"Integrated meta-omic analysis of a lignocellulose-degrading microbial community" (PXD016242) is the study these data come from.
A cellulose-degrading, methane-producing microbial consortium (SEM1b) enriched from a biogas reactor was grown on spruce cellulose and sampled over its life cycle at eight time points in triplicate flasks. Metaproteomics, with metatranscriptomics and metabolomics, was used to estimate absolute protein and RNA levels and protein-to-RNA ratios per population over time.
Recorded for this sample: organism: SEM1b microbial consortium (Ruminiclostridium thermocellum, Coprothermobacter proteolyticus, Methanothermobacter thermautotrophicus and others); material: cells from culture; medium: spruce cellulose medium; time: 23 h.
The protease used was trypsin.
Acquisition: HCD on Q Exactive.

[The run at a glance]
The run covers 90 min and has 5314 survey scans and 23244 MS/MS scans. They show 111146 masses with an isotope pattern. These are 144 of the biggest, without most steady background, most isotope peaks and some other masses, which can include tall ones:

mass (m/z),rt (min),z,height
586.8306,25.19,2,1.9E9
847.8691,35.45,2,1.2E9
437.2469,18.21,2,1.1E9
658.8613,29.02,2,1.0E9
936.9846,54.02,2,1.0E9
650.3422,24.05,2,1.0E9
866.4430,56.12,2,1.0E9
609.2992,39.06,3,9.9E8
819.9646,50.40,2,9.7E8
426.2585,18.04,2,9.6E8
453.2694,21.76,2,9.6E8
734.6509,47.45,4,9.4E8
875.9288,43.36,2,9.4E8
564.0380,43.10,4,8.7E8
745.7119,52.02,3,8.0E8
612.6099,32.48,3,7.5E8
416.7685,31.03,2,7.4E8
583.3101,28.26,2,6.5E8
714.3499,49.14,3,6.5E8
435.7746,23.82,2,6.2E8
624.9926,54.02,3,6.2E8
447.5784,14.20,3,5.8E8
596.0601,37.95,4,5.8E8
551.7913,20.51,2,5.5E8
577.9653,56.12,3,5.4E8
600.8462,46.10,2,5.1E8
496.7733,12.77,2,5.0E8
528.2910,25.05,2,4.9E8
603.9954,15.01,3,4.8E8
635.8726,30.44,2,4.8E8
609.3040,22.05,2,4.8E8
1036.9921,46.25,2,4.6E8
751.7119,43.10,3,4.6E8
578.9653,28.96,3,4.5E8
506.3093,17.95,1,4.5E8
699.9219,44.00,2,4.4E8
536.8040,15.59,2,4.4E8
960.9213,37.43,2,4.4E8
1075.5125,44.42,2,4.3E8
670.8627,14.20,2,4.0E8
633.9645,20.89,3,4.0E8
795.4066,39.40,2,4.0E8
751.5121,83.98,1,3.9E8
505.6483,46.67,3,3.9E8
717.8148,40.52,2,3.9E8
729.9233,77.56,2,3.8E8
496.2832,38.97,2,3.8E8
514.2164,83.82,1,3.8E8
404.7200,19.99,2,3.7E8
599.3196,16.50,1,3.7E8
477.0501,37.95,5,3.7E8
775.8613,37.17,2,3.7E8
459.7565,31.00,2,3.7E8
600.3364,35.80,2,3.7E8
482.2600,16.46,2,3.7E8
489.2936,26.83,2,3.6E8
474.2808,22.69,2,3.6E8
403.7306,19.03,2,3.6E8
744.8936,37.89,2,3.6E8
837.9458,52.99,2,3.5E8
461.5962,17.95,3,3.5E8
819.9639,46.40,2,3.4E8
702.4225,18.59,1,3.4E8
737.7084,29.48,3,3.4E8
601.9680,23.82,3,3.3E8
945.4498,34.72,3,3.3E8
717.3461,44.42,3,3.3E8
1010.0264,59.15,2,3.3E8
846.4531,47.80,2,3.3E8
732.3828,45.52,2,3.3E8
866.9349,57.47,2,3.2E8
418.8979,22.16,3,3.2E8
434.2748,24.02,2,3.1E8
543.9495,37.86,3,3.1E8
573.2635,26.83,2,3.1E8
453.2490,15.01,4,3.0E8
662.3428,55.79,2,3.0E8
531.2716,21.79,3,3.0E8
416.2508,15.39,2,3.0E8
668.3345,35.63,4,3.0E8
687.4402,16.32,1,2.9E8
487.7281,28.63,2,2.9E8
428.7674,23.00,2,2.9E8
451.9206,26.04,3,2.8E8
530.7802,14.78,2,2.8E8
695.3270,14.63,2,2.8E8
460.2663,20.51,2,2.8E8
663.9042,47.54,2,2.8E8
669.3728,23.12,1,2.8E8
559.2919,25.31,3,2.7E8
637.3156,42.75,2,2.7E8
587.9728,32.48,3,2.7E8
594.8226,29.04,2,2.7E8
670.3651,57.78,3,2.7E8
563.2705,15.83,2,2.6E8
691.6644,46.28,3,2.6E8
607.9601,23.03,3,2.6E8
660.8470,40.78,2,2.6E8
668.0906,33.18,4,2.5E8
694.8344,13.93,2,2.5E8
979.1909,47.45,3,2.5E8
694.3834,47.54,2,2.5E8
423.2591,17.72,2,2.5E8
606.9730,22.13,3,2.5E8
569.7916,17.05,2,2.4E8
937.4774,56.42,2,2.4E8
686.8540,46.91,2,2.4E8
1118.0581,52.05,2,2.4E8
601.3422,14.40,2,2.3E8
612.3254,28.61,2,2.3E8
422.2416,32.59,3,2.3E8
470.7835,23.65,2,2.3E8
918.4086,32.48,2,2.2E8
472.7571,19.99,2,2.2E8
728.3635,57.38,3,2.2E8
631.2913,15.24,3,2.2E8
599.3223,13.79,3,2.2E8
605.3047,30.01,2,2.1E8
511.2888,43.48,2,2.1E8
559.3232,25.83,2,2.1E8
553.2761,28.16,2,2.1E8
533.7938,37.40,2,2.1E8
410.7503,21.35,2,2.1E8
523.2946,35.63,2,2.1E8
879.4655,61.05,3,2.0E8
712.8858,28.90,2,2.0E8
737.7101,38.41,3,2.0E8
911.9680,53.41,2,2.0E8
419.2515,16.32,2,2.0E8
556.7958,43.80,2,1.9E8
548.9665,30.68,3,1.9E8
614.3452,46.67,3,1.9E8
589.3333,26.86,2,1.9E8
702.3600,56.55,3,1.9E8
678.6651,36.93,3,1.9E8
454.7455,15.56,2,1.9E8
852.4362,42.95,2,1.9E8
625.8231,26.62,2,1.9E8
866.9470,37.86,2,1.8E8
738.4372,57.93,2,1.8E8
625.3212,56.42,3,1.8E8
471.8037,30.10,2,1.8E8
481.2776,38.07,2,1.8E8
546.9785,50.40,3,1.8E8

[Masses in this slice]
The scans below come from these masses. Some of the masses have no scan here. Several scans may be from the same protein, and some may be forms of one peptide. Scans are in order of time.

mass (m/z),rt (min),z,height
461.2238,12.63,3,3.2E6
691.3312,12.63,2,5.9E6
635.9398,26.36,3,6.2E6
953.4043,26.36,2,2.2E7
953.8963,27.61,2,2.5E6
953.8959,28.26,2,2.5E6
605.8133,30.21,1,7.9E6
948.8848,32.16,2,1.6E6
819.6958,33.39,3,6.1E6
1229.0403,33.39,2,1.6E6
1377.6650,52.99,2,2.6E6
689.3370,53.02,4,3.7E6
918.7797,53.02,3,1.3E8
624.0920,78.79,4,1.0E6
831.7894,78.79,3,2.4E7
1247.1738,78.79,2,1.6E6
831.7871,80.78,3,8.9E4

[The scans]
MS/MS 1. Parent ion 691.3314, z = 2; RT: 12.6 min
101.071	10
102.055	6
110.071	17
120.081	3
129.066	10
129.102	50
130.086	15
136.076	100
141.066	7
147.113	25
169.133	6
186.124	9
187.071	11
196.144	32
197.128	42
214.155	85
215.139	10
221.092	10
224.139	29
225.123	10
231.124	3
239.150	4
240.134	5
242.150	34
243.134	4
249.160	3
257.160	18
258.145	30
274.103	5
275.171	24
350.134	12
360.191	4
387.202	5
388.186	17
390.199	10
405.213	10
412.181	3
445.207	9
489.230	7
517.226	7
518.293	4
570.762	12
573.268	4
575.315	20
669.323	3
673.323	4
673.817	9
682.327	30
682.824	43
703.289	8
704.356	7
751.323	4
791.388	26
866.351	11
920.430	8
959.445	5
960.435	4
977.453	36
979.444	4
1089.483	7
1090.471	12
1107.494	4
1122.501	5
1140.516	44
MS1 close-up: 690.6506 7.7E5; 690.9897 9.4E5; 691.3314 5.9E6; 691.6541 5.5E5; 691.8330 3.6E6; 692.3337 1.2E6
Labelled peaks:
y_1 147.11
y_2 275.17
y_3 390.20
y_4 518.29
y_5 575.32
y_6 704.36
y_7 791.39
y_8 920.43
y_9 977.45
y_9++ 489.23
y_10 1140.52
y_10++ 570.76
b_2 242.15
b_3 405.21
b_10 1107.49
y_1-H2O 129.10
y_1-NH3 130.09
y_2-H2O 257.16
y_2-NH3 258.15
y_9-H2O 959.45
y_9-NH3 960.44
y_10-H2O 1122.50
b_2-H2O 224.14
b_2-NH3 225.12
b_3-H2O 387.20
b_3-NH3 388.19
b_4-NH3 445.21
b_5-H2O 573.27
b_10-H2O 1089.48
b_10-NH3 1090.47
a_1 101.07
a_2 214.16
parent-H2O++ 682.33
parent-NH3++ 682.82
internal GK 186.12
internal GE 187.07
internal YG 221.09
internal GES 274.10
internal YGE 350.13
immonium E 102.06
immonium Y 136.08
Peptide: QLYGESEGKDQK [0.90]
Protein: Glucose-6-phosphate isomerase (pgi, A3DBX9, Acetivibrio thermocellus)

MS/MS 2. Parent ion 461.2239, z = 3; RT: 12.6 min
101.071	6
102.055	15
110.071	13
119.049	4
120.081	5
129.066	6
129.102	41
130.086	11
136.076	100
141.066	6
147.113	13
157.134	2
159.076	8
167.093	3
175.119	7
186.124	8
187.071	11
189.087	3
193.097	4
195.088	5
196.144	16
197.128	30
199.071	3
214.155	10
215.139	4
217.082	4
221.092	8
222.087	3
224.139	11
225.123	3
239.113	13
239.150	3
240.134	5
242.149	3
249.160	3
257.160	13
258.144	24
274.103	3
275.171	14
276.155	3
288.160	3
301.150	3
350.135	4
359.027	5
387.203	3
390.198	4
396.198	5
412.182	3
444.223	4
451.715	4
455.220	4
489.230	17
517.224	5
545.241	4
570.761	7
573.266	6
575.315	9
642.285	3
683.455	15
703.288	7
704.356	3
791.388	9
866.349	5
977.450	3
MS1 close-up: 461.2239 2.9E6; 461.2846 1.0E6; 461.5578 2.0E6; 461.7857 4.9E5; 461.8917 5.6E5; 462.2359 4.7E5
Same neutral mass as scan 1, at another charge and at about the same time. Recurring here: that scan's y_2, y_3, y_5, y_6, y_7, y_9, y_9++ and y_10++.
Labelled peaks:
y_1 147.11
y_2 275.17
y_3 390.20
y_5 575.32
y_5++ 288.16
y_6 704.36
y_7 791.39
y_7++ 396.20
y_9 977.45
y_9++ 489.23
y_10++ 570.76
b_2 242.15
y_1-H2O 129.10
y_1-NH3 130.09
y_2-H2O 257.16
y_2-NH3 258.14
y_8-H2O++ 451.72
b_2-H2O 224.14
b_2-NH3 225.12
b_3-H2O 387.20
b_4-H2O 444.22
b_5-H2O 573.27
b_10-H2O++ 545.24
a_1 101.07
a_2 214.16
parent-H2O+++ 455.22
internal GE-CO 159.08
internal GK 186.12
internal GE 187.07
internal ES-CO 189.09
internal YG-CO 193.10
internal ES-H2O 199.07
internal ES 217.08
internal YG 221.09
internal GES 274.10
internal GKD 301.15
internal YGE 350.14
immonium E 102.06
immonium Y 136.08
Peptide: QLYGESEGKDQK [0.99]
Protein: Glucose-6-phosphate isomerase (pgi, A3DBX9, Acetivibrio thermocellus)

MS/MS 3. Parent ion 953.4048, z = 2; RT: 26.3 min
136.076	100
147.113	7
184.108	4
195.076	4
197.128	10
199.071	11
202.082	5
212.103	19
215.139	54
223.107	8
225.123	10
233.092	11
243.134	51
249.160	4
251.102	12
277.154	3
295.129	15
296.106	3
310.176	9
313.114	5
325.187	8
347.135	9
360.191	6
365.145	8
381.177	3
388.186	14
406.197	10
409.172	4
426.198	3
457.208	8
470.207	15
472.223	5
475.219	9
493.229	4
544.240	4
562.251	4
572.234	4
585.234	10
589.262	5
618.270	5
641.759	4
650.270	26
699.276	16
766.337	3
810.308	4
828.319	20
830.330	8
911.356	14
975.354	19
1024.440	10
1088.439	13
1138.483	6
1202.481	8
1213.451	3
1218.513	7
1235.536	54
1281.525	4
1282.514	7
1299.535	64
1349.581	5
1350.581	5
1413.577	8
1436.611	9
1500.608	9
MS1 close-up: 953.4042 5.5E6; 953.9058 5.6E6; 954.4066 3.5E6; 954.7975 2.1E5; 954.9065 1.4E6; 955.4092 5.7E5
Labelled peaks:
y_1 147.11
y_2 310.18
y_3 470.21
y_4 585.23
y_5 699.28
y_6 828.32
y_7 975.35
y_8 1088.44
y_9 1202.48
y_10 1299.54
y_10++ 650.27
y_11 1413.58
y_12 1500.61
b_2 243.13
b_3 406.20
b_4 493.23
b_12 1436.61
y_6-H2O 810.31
y_7-CH4SO 911.36
y_8-CH4SO 1024.44
y_9-CH4SO 1138.48
y_10-CH4SO 1235.54
y_10-H2O 1281.53
y_10-NH3 1282.51
y_10-CH4SO++ 618.27
y_10-NH3++ 641.76
y_11-CH4SO 1349.58
b_2-H2O 225.12
b_3-H2O 388.19
b_4-H2O 475.22
b_5-H2O 589.26
a_2 215.14
internal NP-CO 184.11
internal SN 202.08
internal NP 212.10
internal YS-CO 223.11
internal YS-H2O 233.09
internal LY-CO 249.16
internal YS 251.10
internal LY 277.15
internal PNL 325.19
internal YSN-H2O 347.14
internal YSN 365.15
internal PNLM[+15.9949] 472.22
immonium Y 136.08
y_11-CH4SO isotope 1350.58
Peptide: ELYSNPNLM[+15.9949]ENDC[+57.0215]YK [0.99]
Protein: Glucose-6-phosphate isomerase (pgi, A3DBX9, Acetivibrio thermocellus)

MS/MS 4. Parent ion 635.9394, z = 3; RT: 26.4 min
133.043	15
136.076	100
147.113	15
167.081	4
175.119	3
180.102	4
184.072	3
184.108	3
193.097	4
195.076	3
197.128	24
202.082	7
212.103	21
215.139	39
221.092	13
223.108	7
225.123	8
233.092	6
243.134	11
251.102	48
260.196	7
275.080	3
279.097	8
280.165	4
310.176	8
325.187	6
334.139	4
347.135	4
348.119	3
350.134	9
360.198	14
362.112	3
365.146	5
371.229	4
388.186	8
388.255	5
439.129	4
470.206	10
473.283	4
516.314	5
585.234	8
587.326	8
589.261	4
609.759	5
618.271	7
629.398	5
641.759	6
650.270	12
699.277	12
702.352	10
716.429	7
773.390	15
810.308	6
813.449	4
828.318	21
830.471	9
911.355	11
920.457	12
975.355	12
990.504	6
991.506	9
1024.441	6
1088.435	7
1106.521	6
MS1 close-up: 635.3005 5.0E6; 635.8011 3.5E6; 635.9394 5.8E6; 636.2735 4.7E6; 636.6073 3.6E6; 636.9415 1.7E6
Same neutral mass as scan 3, at another charge and at about the same time. Shared peaks include that scan's y_2, y_3, y_4, y_5, y_6, y_7, y_8 and y_10++.
Labelled peaks:
y_1 147.11
y_2 310.18
y_3 470.21
y_4 585.23
y_5 699.28
y_6 828.32
y_7 975.36
y_8 1088.44
y_10++ 650.27
b_2 243.13
y_6-H2O 810.31
y_7-CH4SO 911.36
y_8-CH4SO 1024.44
y_10-CH4SO++ 618.27
y_10-NH3++ 641.76
b_2-H2O 225.12
b_3-H2O 388.19
b_5-H2O 589.26
a_2 215.14
internal SN-H2O 184.07
internal NP-CO 184.11
internal SN 202.08
internal NP 212.10
internal YS-CO 223.11
internal YS-H2O 233.09
internal YS 251.10
internal PNL 325.19
internal YSN-H2O 347.14
internal YSN 365.15
internal DC[+57.0215]Y 439.13
immonium C(cam) 133.04
immonium Y 136.08
Peptide: ELYSNPNLM[+15.9949]ENDC[+57.0215]YK [0.99]
Protein: Glucose-6-phosphate isomerase (pgi, A3DBX9, Acetivibrio thermocellus)

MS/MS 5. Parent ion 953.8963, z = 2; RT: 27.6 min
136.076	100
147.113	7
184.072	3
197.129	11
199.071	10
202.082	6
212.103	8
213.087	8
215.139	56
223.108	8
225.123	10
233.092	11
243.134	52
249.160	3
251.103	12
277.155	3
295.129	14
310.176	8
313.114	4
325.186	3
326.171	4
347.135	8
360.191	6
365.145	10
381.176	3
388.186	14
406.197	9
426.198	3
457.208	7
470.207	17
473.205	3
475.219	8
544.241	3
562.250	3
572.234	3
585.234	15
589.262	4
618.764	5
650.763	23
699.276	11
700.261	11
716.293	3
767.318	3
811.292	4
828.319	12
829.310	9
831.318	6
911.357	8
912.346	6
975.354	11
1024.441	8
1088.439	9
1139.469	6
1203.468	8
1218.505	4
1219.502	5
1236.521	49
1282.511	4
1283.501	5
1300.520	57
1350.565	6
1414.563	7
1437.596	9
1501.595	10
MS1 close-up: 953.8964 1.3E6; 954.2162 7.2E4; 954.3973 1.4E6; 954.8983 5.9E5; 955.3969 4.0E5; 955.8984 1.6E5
Against scan 4, the neutral mass is about 0.98 Da heavier. The peaks in common include scan 4's y_1, y_2, y_3, y_4, y_5, y_6, y_7 and y_8. Shifted by that mass, divided by the ion's charge: scan 4's y_10++ to 650.76.
Labelled peaks:
y_1 147.11
y_2 310.18
y_3 470.21
y_4 585.23
y_5 699.28
y_6 828.32
y_7 975.35
y_8 1088.44
y_9 1203.47
y_10 1300.52
y_10++ 650.76
y_11 1414.56
y_12 1501.60
b_2 243.13
b_3 406.20
b_12 1437.60
y_6-NH3 811.29
y_7-CH4SO 911.36
y_8-CH4SO 1024.44
y_9-CH4SO 1139.47
y_10-CH4SO 1236.52
y_10-H2O 1282.51
y_10-NH3 1283.50
y_10-CH4SO++ 618.76
y_11-CH4SO 1350.57
b_2-H2O 225.12
b_3-H2O 388.19
b_4-H2O 475.22
b_5-H2O 589.26
a_2 215.14
internal SN-H2O 184.07
internal SN 202.08
internal NP 212.10
internal PN[+0.9840] 213.09
internal YS-CO 223.11
internal YS-H2O 233.09
internal LY-CO 249.16
internal YS 251.10
internal LY 277.16
internal PN[+0.9840]L 326.17
internal YSN-H2O 347.14
internal YSN 365.15
internal PN[+0.9840]LM[+15.9949] 473.21
internal PN[+0.9840]LM[+15.9949]EN 716.29
immonium Y 136.08
Peptide: ELYSNPN[+0.9840]LM[+15.9949]ENDC[+57.0215]YK [0.99]
Protein: Glucose-6-phosphate isomerase (pgi, A3DBX9, Acetivibrio thermocellus)

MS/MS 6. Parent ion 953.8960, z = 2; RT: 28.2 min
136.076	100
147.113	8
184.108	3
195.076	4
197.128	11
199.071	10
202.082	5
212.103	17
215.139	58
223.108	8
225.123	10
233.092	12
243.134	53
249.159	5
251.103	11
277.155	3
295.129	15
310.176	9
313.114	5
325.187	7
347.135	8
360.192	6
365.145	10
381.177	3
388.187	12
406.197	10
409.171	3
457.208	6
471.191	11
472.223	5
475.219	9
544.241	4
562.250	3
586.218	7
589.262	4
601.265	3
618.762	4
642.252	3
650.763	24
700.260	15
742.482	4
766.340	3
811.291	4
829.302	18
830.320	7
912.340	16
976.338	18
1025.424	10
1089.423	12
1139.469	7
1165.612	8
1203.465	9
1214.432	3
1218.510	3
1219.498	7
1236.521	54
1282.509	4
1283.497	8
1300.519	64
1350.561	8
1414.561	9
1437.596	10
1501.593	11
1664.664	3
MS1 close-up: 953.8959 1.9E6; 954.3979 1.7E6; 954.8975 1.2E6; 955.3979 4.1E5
Labelled peaks:
y_1 147.11
y_2 310.18
y_5 700.26
y_6 829.30
y_7 976.34
y_8 1089.42
y_9 1203.47
y_10 1300.52
y_10++ 650.76
y_11 1414.56
y_12 1501.59
y_13 1664.66
b_2 243.13
b_3 406.20
b_12 1437.60
y_6-H2O 811.29
y_7-CH4SO 912.34
y_8-CH4SO 1025.42
y_9-CH4SO 1139.47
y_10-CH4SO 1236.52
y_10-H2O 1282.51
y_10-NH3 1283.50
y_10-CH4SO++ 618.76
y_10-NH3++ 642.25
y_11-CH4SO 1350.56
b_2-H2O 225.12
b_3-H2O 388.19
b_4-H2O 475.22
b_5-H2O 589.26
a_2 215.14
internal NP-CO 184.11
internal SN 202.08
internal NP 212.10
internal YS-CO 223.11
internal YS-H2O 233.09
internal LY-CO 249.16
internal YS 251.10
internal LY 277.16
internal PNL 325.19
internal YSN-H2O 347.14
internal YSN 365.15
internal PNLM[+15.9949] 472.22
internal PNLM[+15.9949]E 601.27
immonium Y 136.08
Peptide: ELYSNPNLM[+15.9949]EN[+0.9840]DC[+57.0215]YK [0.30]
Protein: Glucose-6-phosphate isomerase (pgi, A3DBX9, Acetivibrio thermocellus), if the peptide is right

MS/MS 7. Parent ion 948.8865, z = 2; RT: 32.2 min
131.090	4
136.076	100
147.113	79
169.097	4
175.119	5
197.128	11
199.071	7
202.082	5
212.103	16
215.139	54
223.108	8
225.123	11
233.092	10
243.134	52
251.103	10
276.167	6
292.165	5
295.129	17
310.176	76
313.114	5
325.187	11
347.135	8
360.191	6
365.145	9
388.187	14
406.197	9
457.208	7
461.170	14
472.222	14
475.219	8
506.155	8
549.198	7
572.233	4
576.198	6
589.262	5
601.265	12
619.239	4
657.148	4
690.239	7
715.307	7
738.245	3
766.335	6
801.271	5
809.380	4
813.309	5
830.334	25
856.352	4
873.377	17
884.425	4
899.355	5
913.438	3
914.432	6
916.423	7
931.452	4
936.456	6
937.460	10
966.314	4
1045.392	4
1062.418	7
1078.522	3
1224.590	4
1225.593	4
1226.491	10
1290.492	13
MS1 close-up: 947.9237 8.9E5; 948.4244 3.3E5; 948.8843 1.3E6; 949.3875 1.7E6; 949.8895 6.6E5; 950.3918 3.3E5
Against scan 3, this peptide measures about 9.04 Da lighter. Shared peaks include scan 3's b_2, b_3, y_1 and y_2. Moved by the same mass: that scan's y_3 to 461.17, y_4 to 576.20, y_5 to 690.24, y_7 to 966.31, y_10 to 1290.49.
Labelled peaks:
y_1 147.11
y_2 310.18
y_3 461.17
y_4 576.20
y_5 690.24
y_7 966.31
y_10 1290.49
b_2 243.13
b_3 406.20
b_8 931.45
y_2-H2O 292.17
y_6-H2O 801.27
y_10-CH4SO 1226.49
b_2-H2O 225.12
b_3-H2O 388.19
b_4-H2O 475.22
b_5-H2O 589.26
b_8-H2O 913.44
b_8-NH3 914.43
a_2 215.14
internal SN 202.08
internal NP 212.10
internal YS-CO 223.11
internal YS-H2O 233.09
internal YS 251.10
internal PNL 325.19
internal YSN-H2O 347.14
internal YSN 365.15
internal PNLM[+15.9949] 472.22
internal M[+15.9949]END 506.16
internal PNLM[+15.9949]E 601.27
internal PNLM[+15.9949]EN 715.31
immonium Y 136.08
Peptide: ELYSNPNLM[+15.9949]ENDC[+47.9847]YK [0.90]
Protein: Glucose-6-phosphate isomerase (pgi, A3DBX9, Acetivibrio thermocellus)

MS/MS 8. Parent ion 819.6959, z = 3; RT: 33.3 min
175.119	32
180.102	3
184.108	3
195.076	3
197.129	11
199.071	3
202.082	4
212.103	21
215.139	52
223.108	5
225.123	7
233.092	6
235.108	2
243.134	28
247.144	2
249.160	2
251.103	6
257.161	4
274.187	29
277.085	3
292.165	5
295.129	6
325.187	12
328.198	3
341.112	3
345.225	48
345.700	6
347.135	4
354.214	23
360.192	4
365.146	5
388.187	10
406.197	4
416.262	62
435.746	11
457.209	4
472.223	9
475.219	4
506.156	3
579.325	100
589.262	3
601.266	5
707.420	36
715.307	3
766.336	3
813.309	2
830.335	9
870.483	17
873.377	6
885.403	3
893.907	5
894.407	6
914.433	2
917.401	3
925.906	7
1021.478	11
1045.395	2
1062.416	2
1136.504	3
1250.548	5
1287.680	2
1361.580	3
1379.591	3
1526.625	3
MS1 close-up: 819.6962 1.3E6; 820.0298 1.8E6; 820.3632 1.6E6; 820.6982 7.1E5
Compared with scan 7, the neutral mass is about 560.31 Da heavier. Shared peaks include scan 7's b_2 and b_3. Shifted by that mass: that scan's y_1 to 707.42 (y_6 here), y_2 to 870.48 (y_7 here), y_3 to 1021.48 (y_8 here), y_4 to 1136.50 (y_9 here), y_5 to 1250.55 (y_10 here).
Labelled peaks:
y_1 175.12
y_2 274.19
y_3 345.23
y_4 416.26
y_5 579.33
y_6 707.42
y_6++ 354.21
y_7 870.48
y_7++ 435.75
y_8 1021.48
y_9 1136.50
y_10 1250.55
y_11 1379.59
y_12 1526.63
y_15++ 925.91
b_2 243.13
b_3 406.20
y_2-NH3 257.16
y_3-NH3 328.20
y_6-NH3++ 345.70
y_11-H2O 1361.58
y_15-CH4SO++ 893.91
y_15-NH3++ 917.40
b_2-H2O 225.12
b_3-H2O 388.19
b_4-H2O 475.22
b_5-H2O 589.26
b_8-NH3 914.43
a_2 215.14
internal NP-CO 184.11
internal SN 202.08
internal NP 212.10
internal YS-CO 223.11
internal YS-H2O 233.09
internal YA 235.11
internal YS 251.10
internal M[+15.9949]E 277.09
internal YK 292.17
internal PNL 325.19
internal YSN-H2O 347.14
internal YSN 365.15
internal PNLM[+15.9949] 472.22
internal M[+15.9949]END 506.16
internal PNLM[+15.9949]E 601.27
internal PNLM[+15.9949]EN 715.31
y_15-CH4SO++ isotope 894.41
Peptide: ELYSNPNLM[+15.9949]ENDC[+47.9847]YKYAAVR [0.90]
Protein: Glucose-6-phosphate isomerase (pgi, A3DBX9, Acetivibrio thermocellus)

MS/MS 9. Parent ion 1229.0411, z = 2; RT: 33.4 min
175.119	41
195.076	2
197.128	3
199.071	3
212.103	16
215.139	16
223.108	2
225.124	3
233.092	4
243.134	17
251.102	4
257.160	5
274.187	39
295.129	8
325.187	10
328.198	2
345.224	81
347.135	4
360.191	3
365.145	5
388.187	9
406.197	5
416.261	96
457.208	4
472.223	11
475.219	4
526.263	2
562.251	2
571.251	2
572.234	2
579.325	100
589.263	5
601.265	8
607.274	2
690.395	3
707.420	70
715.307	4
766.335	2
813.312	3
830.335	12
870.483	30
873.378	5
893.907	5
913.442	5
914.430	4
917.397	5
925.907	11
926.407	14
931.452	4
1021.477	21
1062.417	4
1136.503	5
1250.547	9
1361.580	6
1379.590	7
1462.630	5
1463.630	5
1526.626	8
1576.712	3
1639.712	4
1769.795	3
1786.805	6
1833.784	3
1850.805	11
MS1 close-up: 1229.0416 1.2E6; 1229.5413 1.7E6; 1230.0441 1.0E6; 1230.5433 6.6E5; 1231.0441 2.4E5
Same neutral mass as scan 8, in a different charge state and at about the same time. Recurring here: scan 8's y_6, y_7, y_8, y_9, y_10, y_11, y_12 and y_15++.
Labelled peaks:
y_1 175.12
y_2 274.19
y_3 345.22
y_4 416.26
y_5 579.33
y_6 707.42
y_7 870.48
y_8 1021.48
y_9 1136.50
y_10 1250.55
y_11 1379.59
y_12 1526.63
y_13 1639.71
y_15 1850.81
y_15++ 925.91
b_2 243.13
b_3 406.20
b_5 607.27
b_8 931.45
y_2-NH3 257.16
y_3-NH3 328.20
y_6-NH3 690.40
y_11-H2O 1361.58
y_12-CH4SO 1462.63
y_15-CH4SO 1786.81
y_15-NH3 1833.78
y_15-CH4SO++ 893.91
y_15-NH3++ 917.40
b_2-H2O 225.12
b_3-H2O 388.19
b_4-H2O 475.22
b_5-H2O 589.26
b_8-H2O 913.44
b_8-NH3 914.43
a_2 215.14
internal NP 212.10
internal YS-CO 223.11
internal YS-H2O 233.09
internal YS 251.10
internal PNL 325.19
internal YSN-H2O 347.14
internal YSN 365.15
internal PNLM[+15.9949] 472.22
internal YKYA 526.26
internal PNLM[+15.9949]E 601.27
internal PNLM[+15.9949]EN 715.31
y_15++ isotope 926.41
y_12-CH4SO isotope 1463.63
Peptide: ELYSNPNLM[+15.9949]ENDC[+47.9847]YKYAAVR [0.90]
Protein: Glucose-6-phosphate isomerase (pgi, A3DBX9, Acetivibrio thermocellus)

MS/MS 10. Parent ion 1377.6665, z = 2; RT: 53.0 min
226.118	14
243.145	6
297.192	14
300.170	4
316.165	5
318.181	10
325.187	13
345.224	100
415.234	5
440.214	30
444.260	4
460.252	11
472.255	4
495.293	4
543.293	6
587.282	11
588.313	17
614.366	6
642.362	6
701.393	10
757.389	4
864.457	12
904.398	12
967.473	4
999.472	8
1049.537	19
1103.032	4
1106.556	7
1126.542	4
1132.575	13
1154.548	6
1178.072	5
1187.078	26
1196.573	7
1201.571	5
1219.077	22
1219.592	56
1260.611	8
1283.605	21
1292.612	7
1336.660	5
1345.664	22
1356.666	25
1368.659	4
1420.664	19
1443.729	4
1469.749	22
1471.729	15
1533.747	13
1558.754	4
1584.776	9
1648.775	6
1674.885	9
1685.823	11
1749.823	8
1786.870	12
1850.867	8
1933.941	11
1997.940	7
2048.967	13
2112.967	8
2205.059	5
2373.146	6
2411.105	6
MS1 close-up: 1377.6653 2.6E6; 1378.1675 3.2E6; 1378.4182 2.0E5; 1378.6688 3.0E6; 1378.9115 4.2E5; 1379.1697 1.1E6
Labelled peaks:
y_3 345.22
y_4 460.25
y_5 588.31
y_6 701.39
y_7 864.46
y_9 1049.54
y_10 1196.57
y_11 1283.61
y_12 1420.66
y_13 1533.75
y_14 1648.78
y_15 1749.82
y_16 1850.87
y_17 1997.94
y_17++ 999.47
y_18 2112.97
y_22++ 1219.08
y_23++ 1292.61
b_3 318.18
b_4 415.23
b_6 543.29
b_7 642.36
b_8 757.39
b_11 1106.56
b_14 1471.73
b_15 1558.75
y_10-CH4SO 1132.58
y_12-CH4SO 1356.67
y_13-CH4SO 1469.75
y_14-CH4SO 1584.78
y_15-CH4SO 1685.82
y_16-CH4SO 1786.87
y_17-CH4SO 1933.94
y_17-CH4SO++ 967.47
y_18-CH4SO 2048.97
y_20-CH4SO 2205.06
y_22-CH4SO 2373.15
y_22-CH4SO++ 1187.08
y_23-CH4SO++ 1260.61
b_3-H2O 300.17
a_7 614.37
a_14 1443.73
parent-CH4SO++ 1345.66
parent-H2O++ 1368.66
internal PAG 226.12
internal FPA 316.17
internal PAGV 325.19
internal PAGVD 440.21
internal PAGVDF 587.28
Peptide: GIFPAGVDFTTDLHSM[+15.9949]GQYIQDGLR [0.99]
Protein: Glucose-6-phosphate isomerase (pgi, A3DBX9, Acetivibrio thermocellus)

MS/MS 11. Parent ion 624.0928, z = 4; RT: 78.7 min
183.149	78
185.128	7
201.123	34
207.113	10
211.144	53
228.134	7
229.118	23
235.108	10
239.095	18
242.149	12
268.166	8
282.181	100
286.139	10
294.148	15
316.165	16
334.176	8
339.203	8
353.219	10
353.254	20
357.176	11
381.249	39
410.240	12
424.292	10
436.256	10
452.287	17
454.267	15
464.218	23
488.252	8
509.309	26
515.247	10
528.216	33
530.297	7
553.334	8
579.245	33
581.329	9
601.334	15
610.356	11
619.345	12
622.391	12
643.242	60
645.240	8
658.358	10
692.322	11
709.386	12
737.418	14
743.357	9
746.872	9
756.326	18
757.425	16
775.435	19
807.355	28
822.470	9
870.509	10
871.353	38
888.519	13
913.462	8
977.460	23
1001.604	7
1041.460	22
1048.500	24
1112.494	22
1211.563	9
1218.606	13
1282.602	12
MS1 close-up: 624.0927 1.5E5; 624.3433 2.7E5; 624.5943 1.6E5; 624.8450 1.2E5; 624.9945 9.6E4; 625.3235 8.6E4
Labelled peaks:
y_2 294.15
y_4 528.22
y_5 643.24
y_6 756.33
y_7 871.35
y_9 1041.46
y_10 1112.49
y_11 1211.56
y_12 1282.60
y_14++ 746.87
b_2 235.11
b_3 334.18
b_6 619.35
b_8 775.44
b_9 888.52
b_10 1001.60
y_4-CH4SO 464.22
y_5-CH4SO 579.25
y_7-CH4SO 807.36
y_9-CH4SO 977.46
y_10-CH4SO 1048.50
y_12-CH4SO 1218.61
b_3-H2O 316.17
b_5-H2O 530.30
b_6-H2O 601.33
b_8-H2O 757.43
b_9-H2O 870.51
a_2 207.11
internal AVG 228.13
internal AVA 242.15
internal PIA 282.18
internal GID 286.14
internal AGID 357.18
internal GLLP 381.25
internal PIAVA 452.29
internal PIAVAG 509.31
Peptide: FSVLTAVGLLPIAVAGIDIDSM[+15.9949]M[+15.9949]K [0.99]
Protein: Glucose-6-phosphate isomerase (pgi, A3DBX9, Acetivibrio thermocellus)

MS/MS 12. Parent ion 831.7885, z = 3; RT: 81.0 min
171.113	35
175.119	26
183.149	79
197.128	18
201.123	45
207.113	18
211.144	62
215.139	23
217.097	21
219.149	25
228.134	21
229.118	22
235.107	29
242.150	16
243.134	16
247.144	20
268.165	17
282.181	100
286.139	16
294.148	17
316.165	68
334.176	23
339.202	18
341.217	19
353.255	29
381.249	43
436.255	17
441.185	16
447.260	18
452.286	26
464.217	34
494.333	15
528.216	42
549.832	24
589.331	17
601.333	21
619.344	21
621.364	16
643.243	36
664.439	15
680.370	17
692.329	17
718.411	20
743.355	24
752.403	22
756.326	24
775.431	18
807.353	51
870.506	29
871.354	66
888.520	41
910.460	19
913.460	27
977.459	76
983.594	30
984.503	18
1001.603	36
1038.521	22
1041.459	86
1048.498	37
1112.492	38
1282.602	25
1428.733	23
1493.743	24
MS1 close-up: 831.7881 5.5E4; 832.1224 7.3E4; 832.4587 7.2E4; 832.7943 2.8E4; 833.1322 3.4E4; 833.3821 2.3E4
The same neutral mass as scan 11, in a different charge state, but 2 min later. Recurring here: that scan's y_2, y_4, y_5, y_6, y_7, y_9, y_10 and y_12.
Labelled peaks:
y_2 294.15
y_3 441.19
y_4 528.22
y_5 643.24
y_6 756.33
y_7 871.35
y_9 1041.46
y_10 1112.49
y_12 1282.60
b_2 235.11
b_3 334.18
b_4 447.26
b_6 619.34
b_7 718.41
b_8 775.43
b_9 888.52
b_10 1001.60
y_4-CH4SO 464.22
y_6-CH4SO 692.33
y_7-CH4SO 807.35
y_9-CH4SO 977.46
y_10-CH4SO 1048.50
y_14-CH4SO 1428.73
b_2-H2O 217.10
b_3-H2O 316.17
b_6-H2O 601.33
b_9-H2O 870.51
b_10-H2O 983.59
a_2 207.11
internal AVG 228.13
internal AVA 242.15
internal PIA 282.18
internal GID 286.14
internal AVGL 341.22
internal GLLP 381.25
internal PIAVA 452.29
Peptide: FSVLTAVGLLPIAVAGIDIDSM[+15.9949]M[+15.9949]K [0.99]
Protein: Glucose-6-phosphate isomerase (pgi, A3DBX9, Acetivibrio thermocellus)

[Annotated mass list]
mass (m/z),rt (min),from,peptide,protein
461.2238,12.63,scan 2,QLYGESEGKDQK,pgi
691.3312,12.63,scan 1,QLYGESEGKDQK,pgi
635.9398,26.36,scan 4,ELYSNPNLM[+15.9949]ENDC[+57.0215]YK,pgi
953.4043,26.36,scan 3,ELYSNPNLM[+15.9949]ENDC[+57.0215]YK,pgi
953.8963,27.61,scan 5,ELYSNPN[+0.9840]LM[+15.9949]ENDC[+57.0215]YK,pgi
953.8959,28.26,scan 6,ELYSNPNLM[+15.9949]EN[+0.9840]DC[+57.0215]YK (only a guess),"pgi, if the peptide is right"
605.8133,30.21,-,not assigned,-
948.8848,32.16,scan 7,ELYSNPNLM[+15.9949]ENDC[+47.9847]YK,pgi
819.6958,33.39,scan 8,ELYSNPNLM[+15.9949]ENDC[+47.9847]YKYAAVR,pgi
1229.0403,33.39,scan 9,ELYSNPNLM[+15.9949]ENDC[+47.9847]YKYAAVR,pgi
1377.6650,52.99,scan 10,GIFPAGVDFTTDLHSM[+15.9949]GQYIQDGLR,pgi
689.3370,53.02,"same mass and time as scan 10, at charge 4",GIFPAGVDFTTDLHSM[+15.9949]GQYIQDGLR,pgi
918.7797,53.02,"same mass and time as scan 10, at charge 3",GIFPAGVDFTTDLHSM[+15.9949]GQYIQDGLR,pgi
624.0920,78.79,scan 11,FSVLTAVGLLPIAVAGIDIDSM[+15.9949]M[+15.9949]K,pgi
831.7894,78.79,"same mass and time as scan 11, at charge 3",FSVLTAVGLLPIAVAGIDIDSM[+15.9949]M[+15.9949]K,pgi
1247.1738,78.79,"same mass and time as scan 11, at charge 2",FSVLTAVGLLPIAVAGIDIDSM[+15.9949]M[+15.9949]K,pgi
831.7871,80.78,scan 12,FSVLTAVGLLPIAVAGIDIDSM[+15.9949]M[+15.9949]K,pgi

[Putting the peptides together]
- Scans 1, 2, 3, 4, 5, 7, 8, 9, 10, 11 and 12: 5 peptides of Glucose-6-phosphate isomerase (pgi, A3DBX9, Acetivibrio thermocellus). These scans cover residues 208-231, 238-257 and 286-322 of its 448 residues. Scan 6 may belong here too.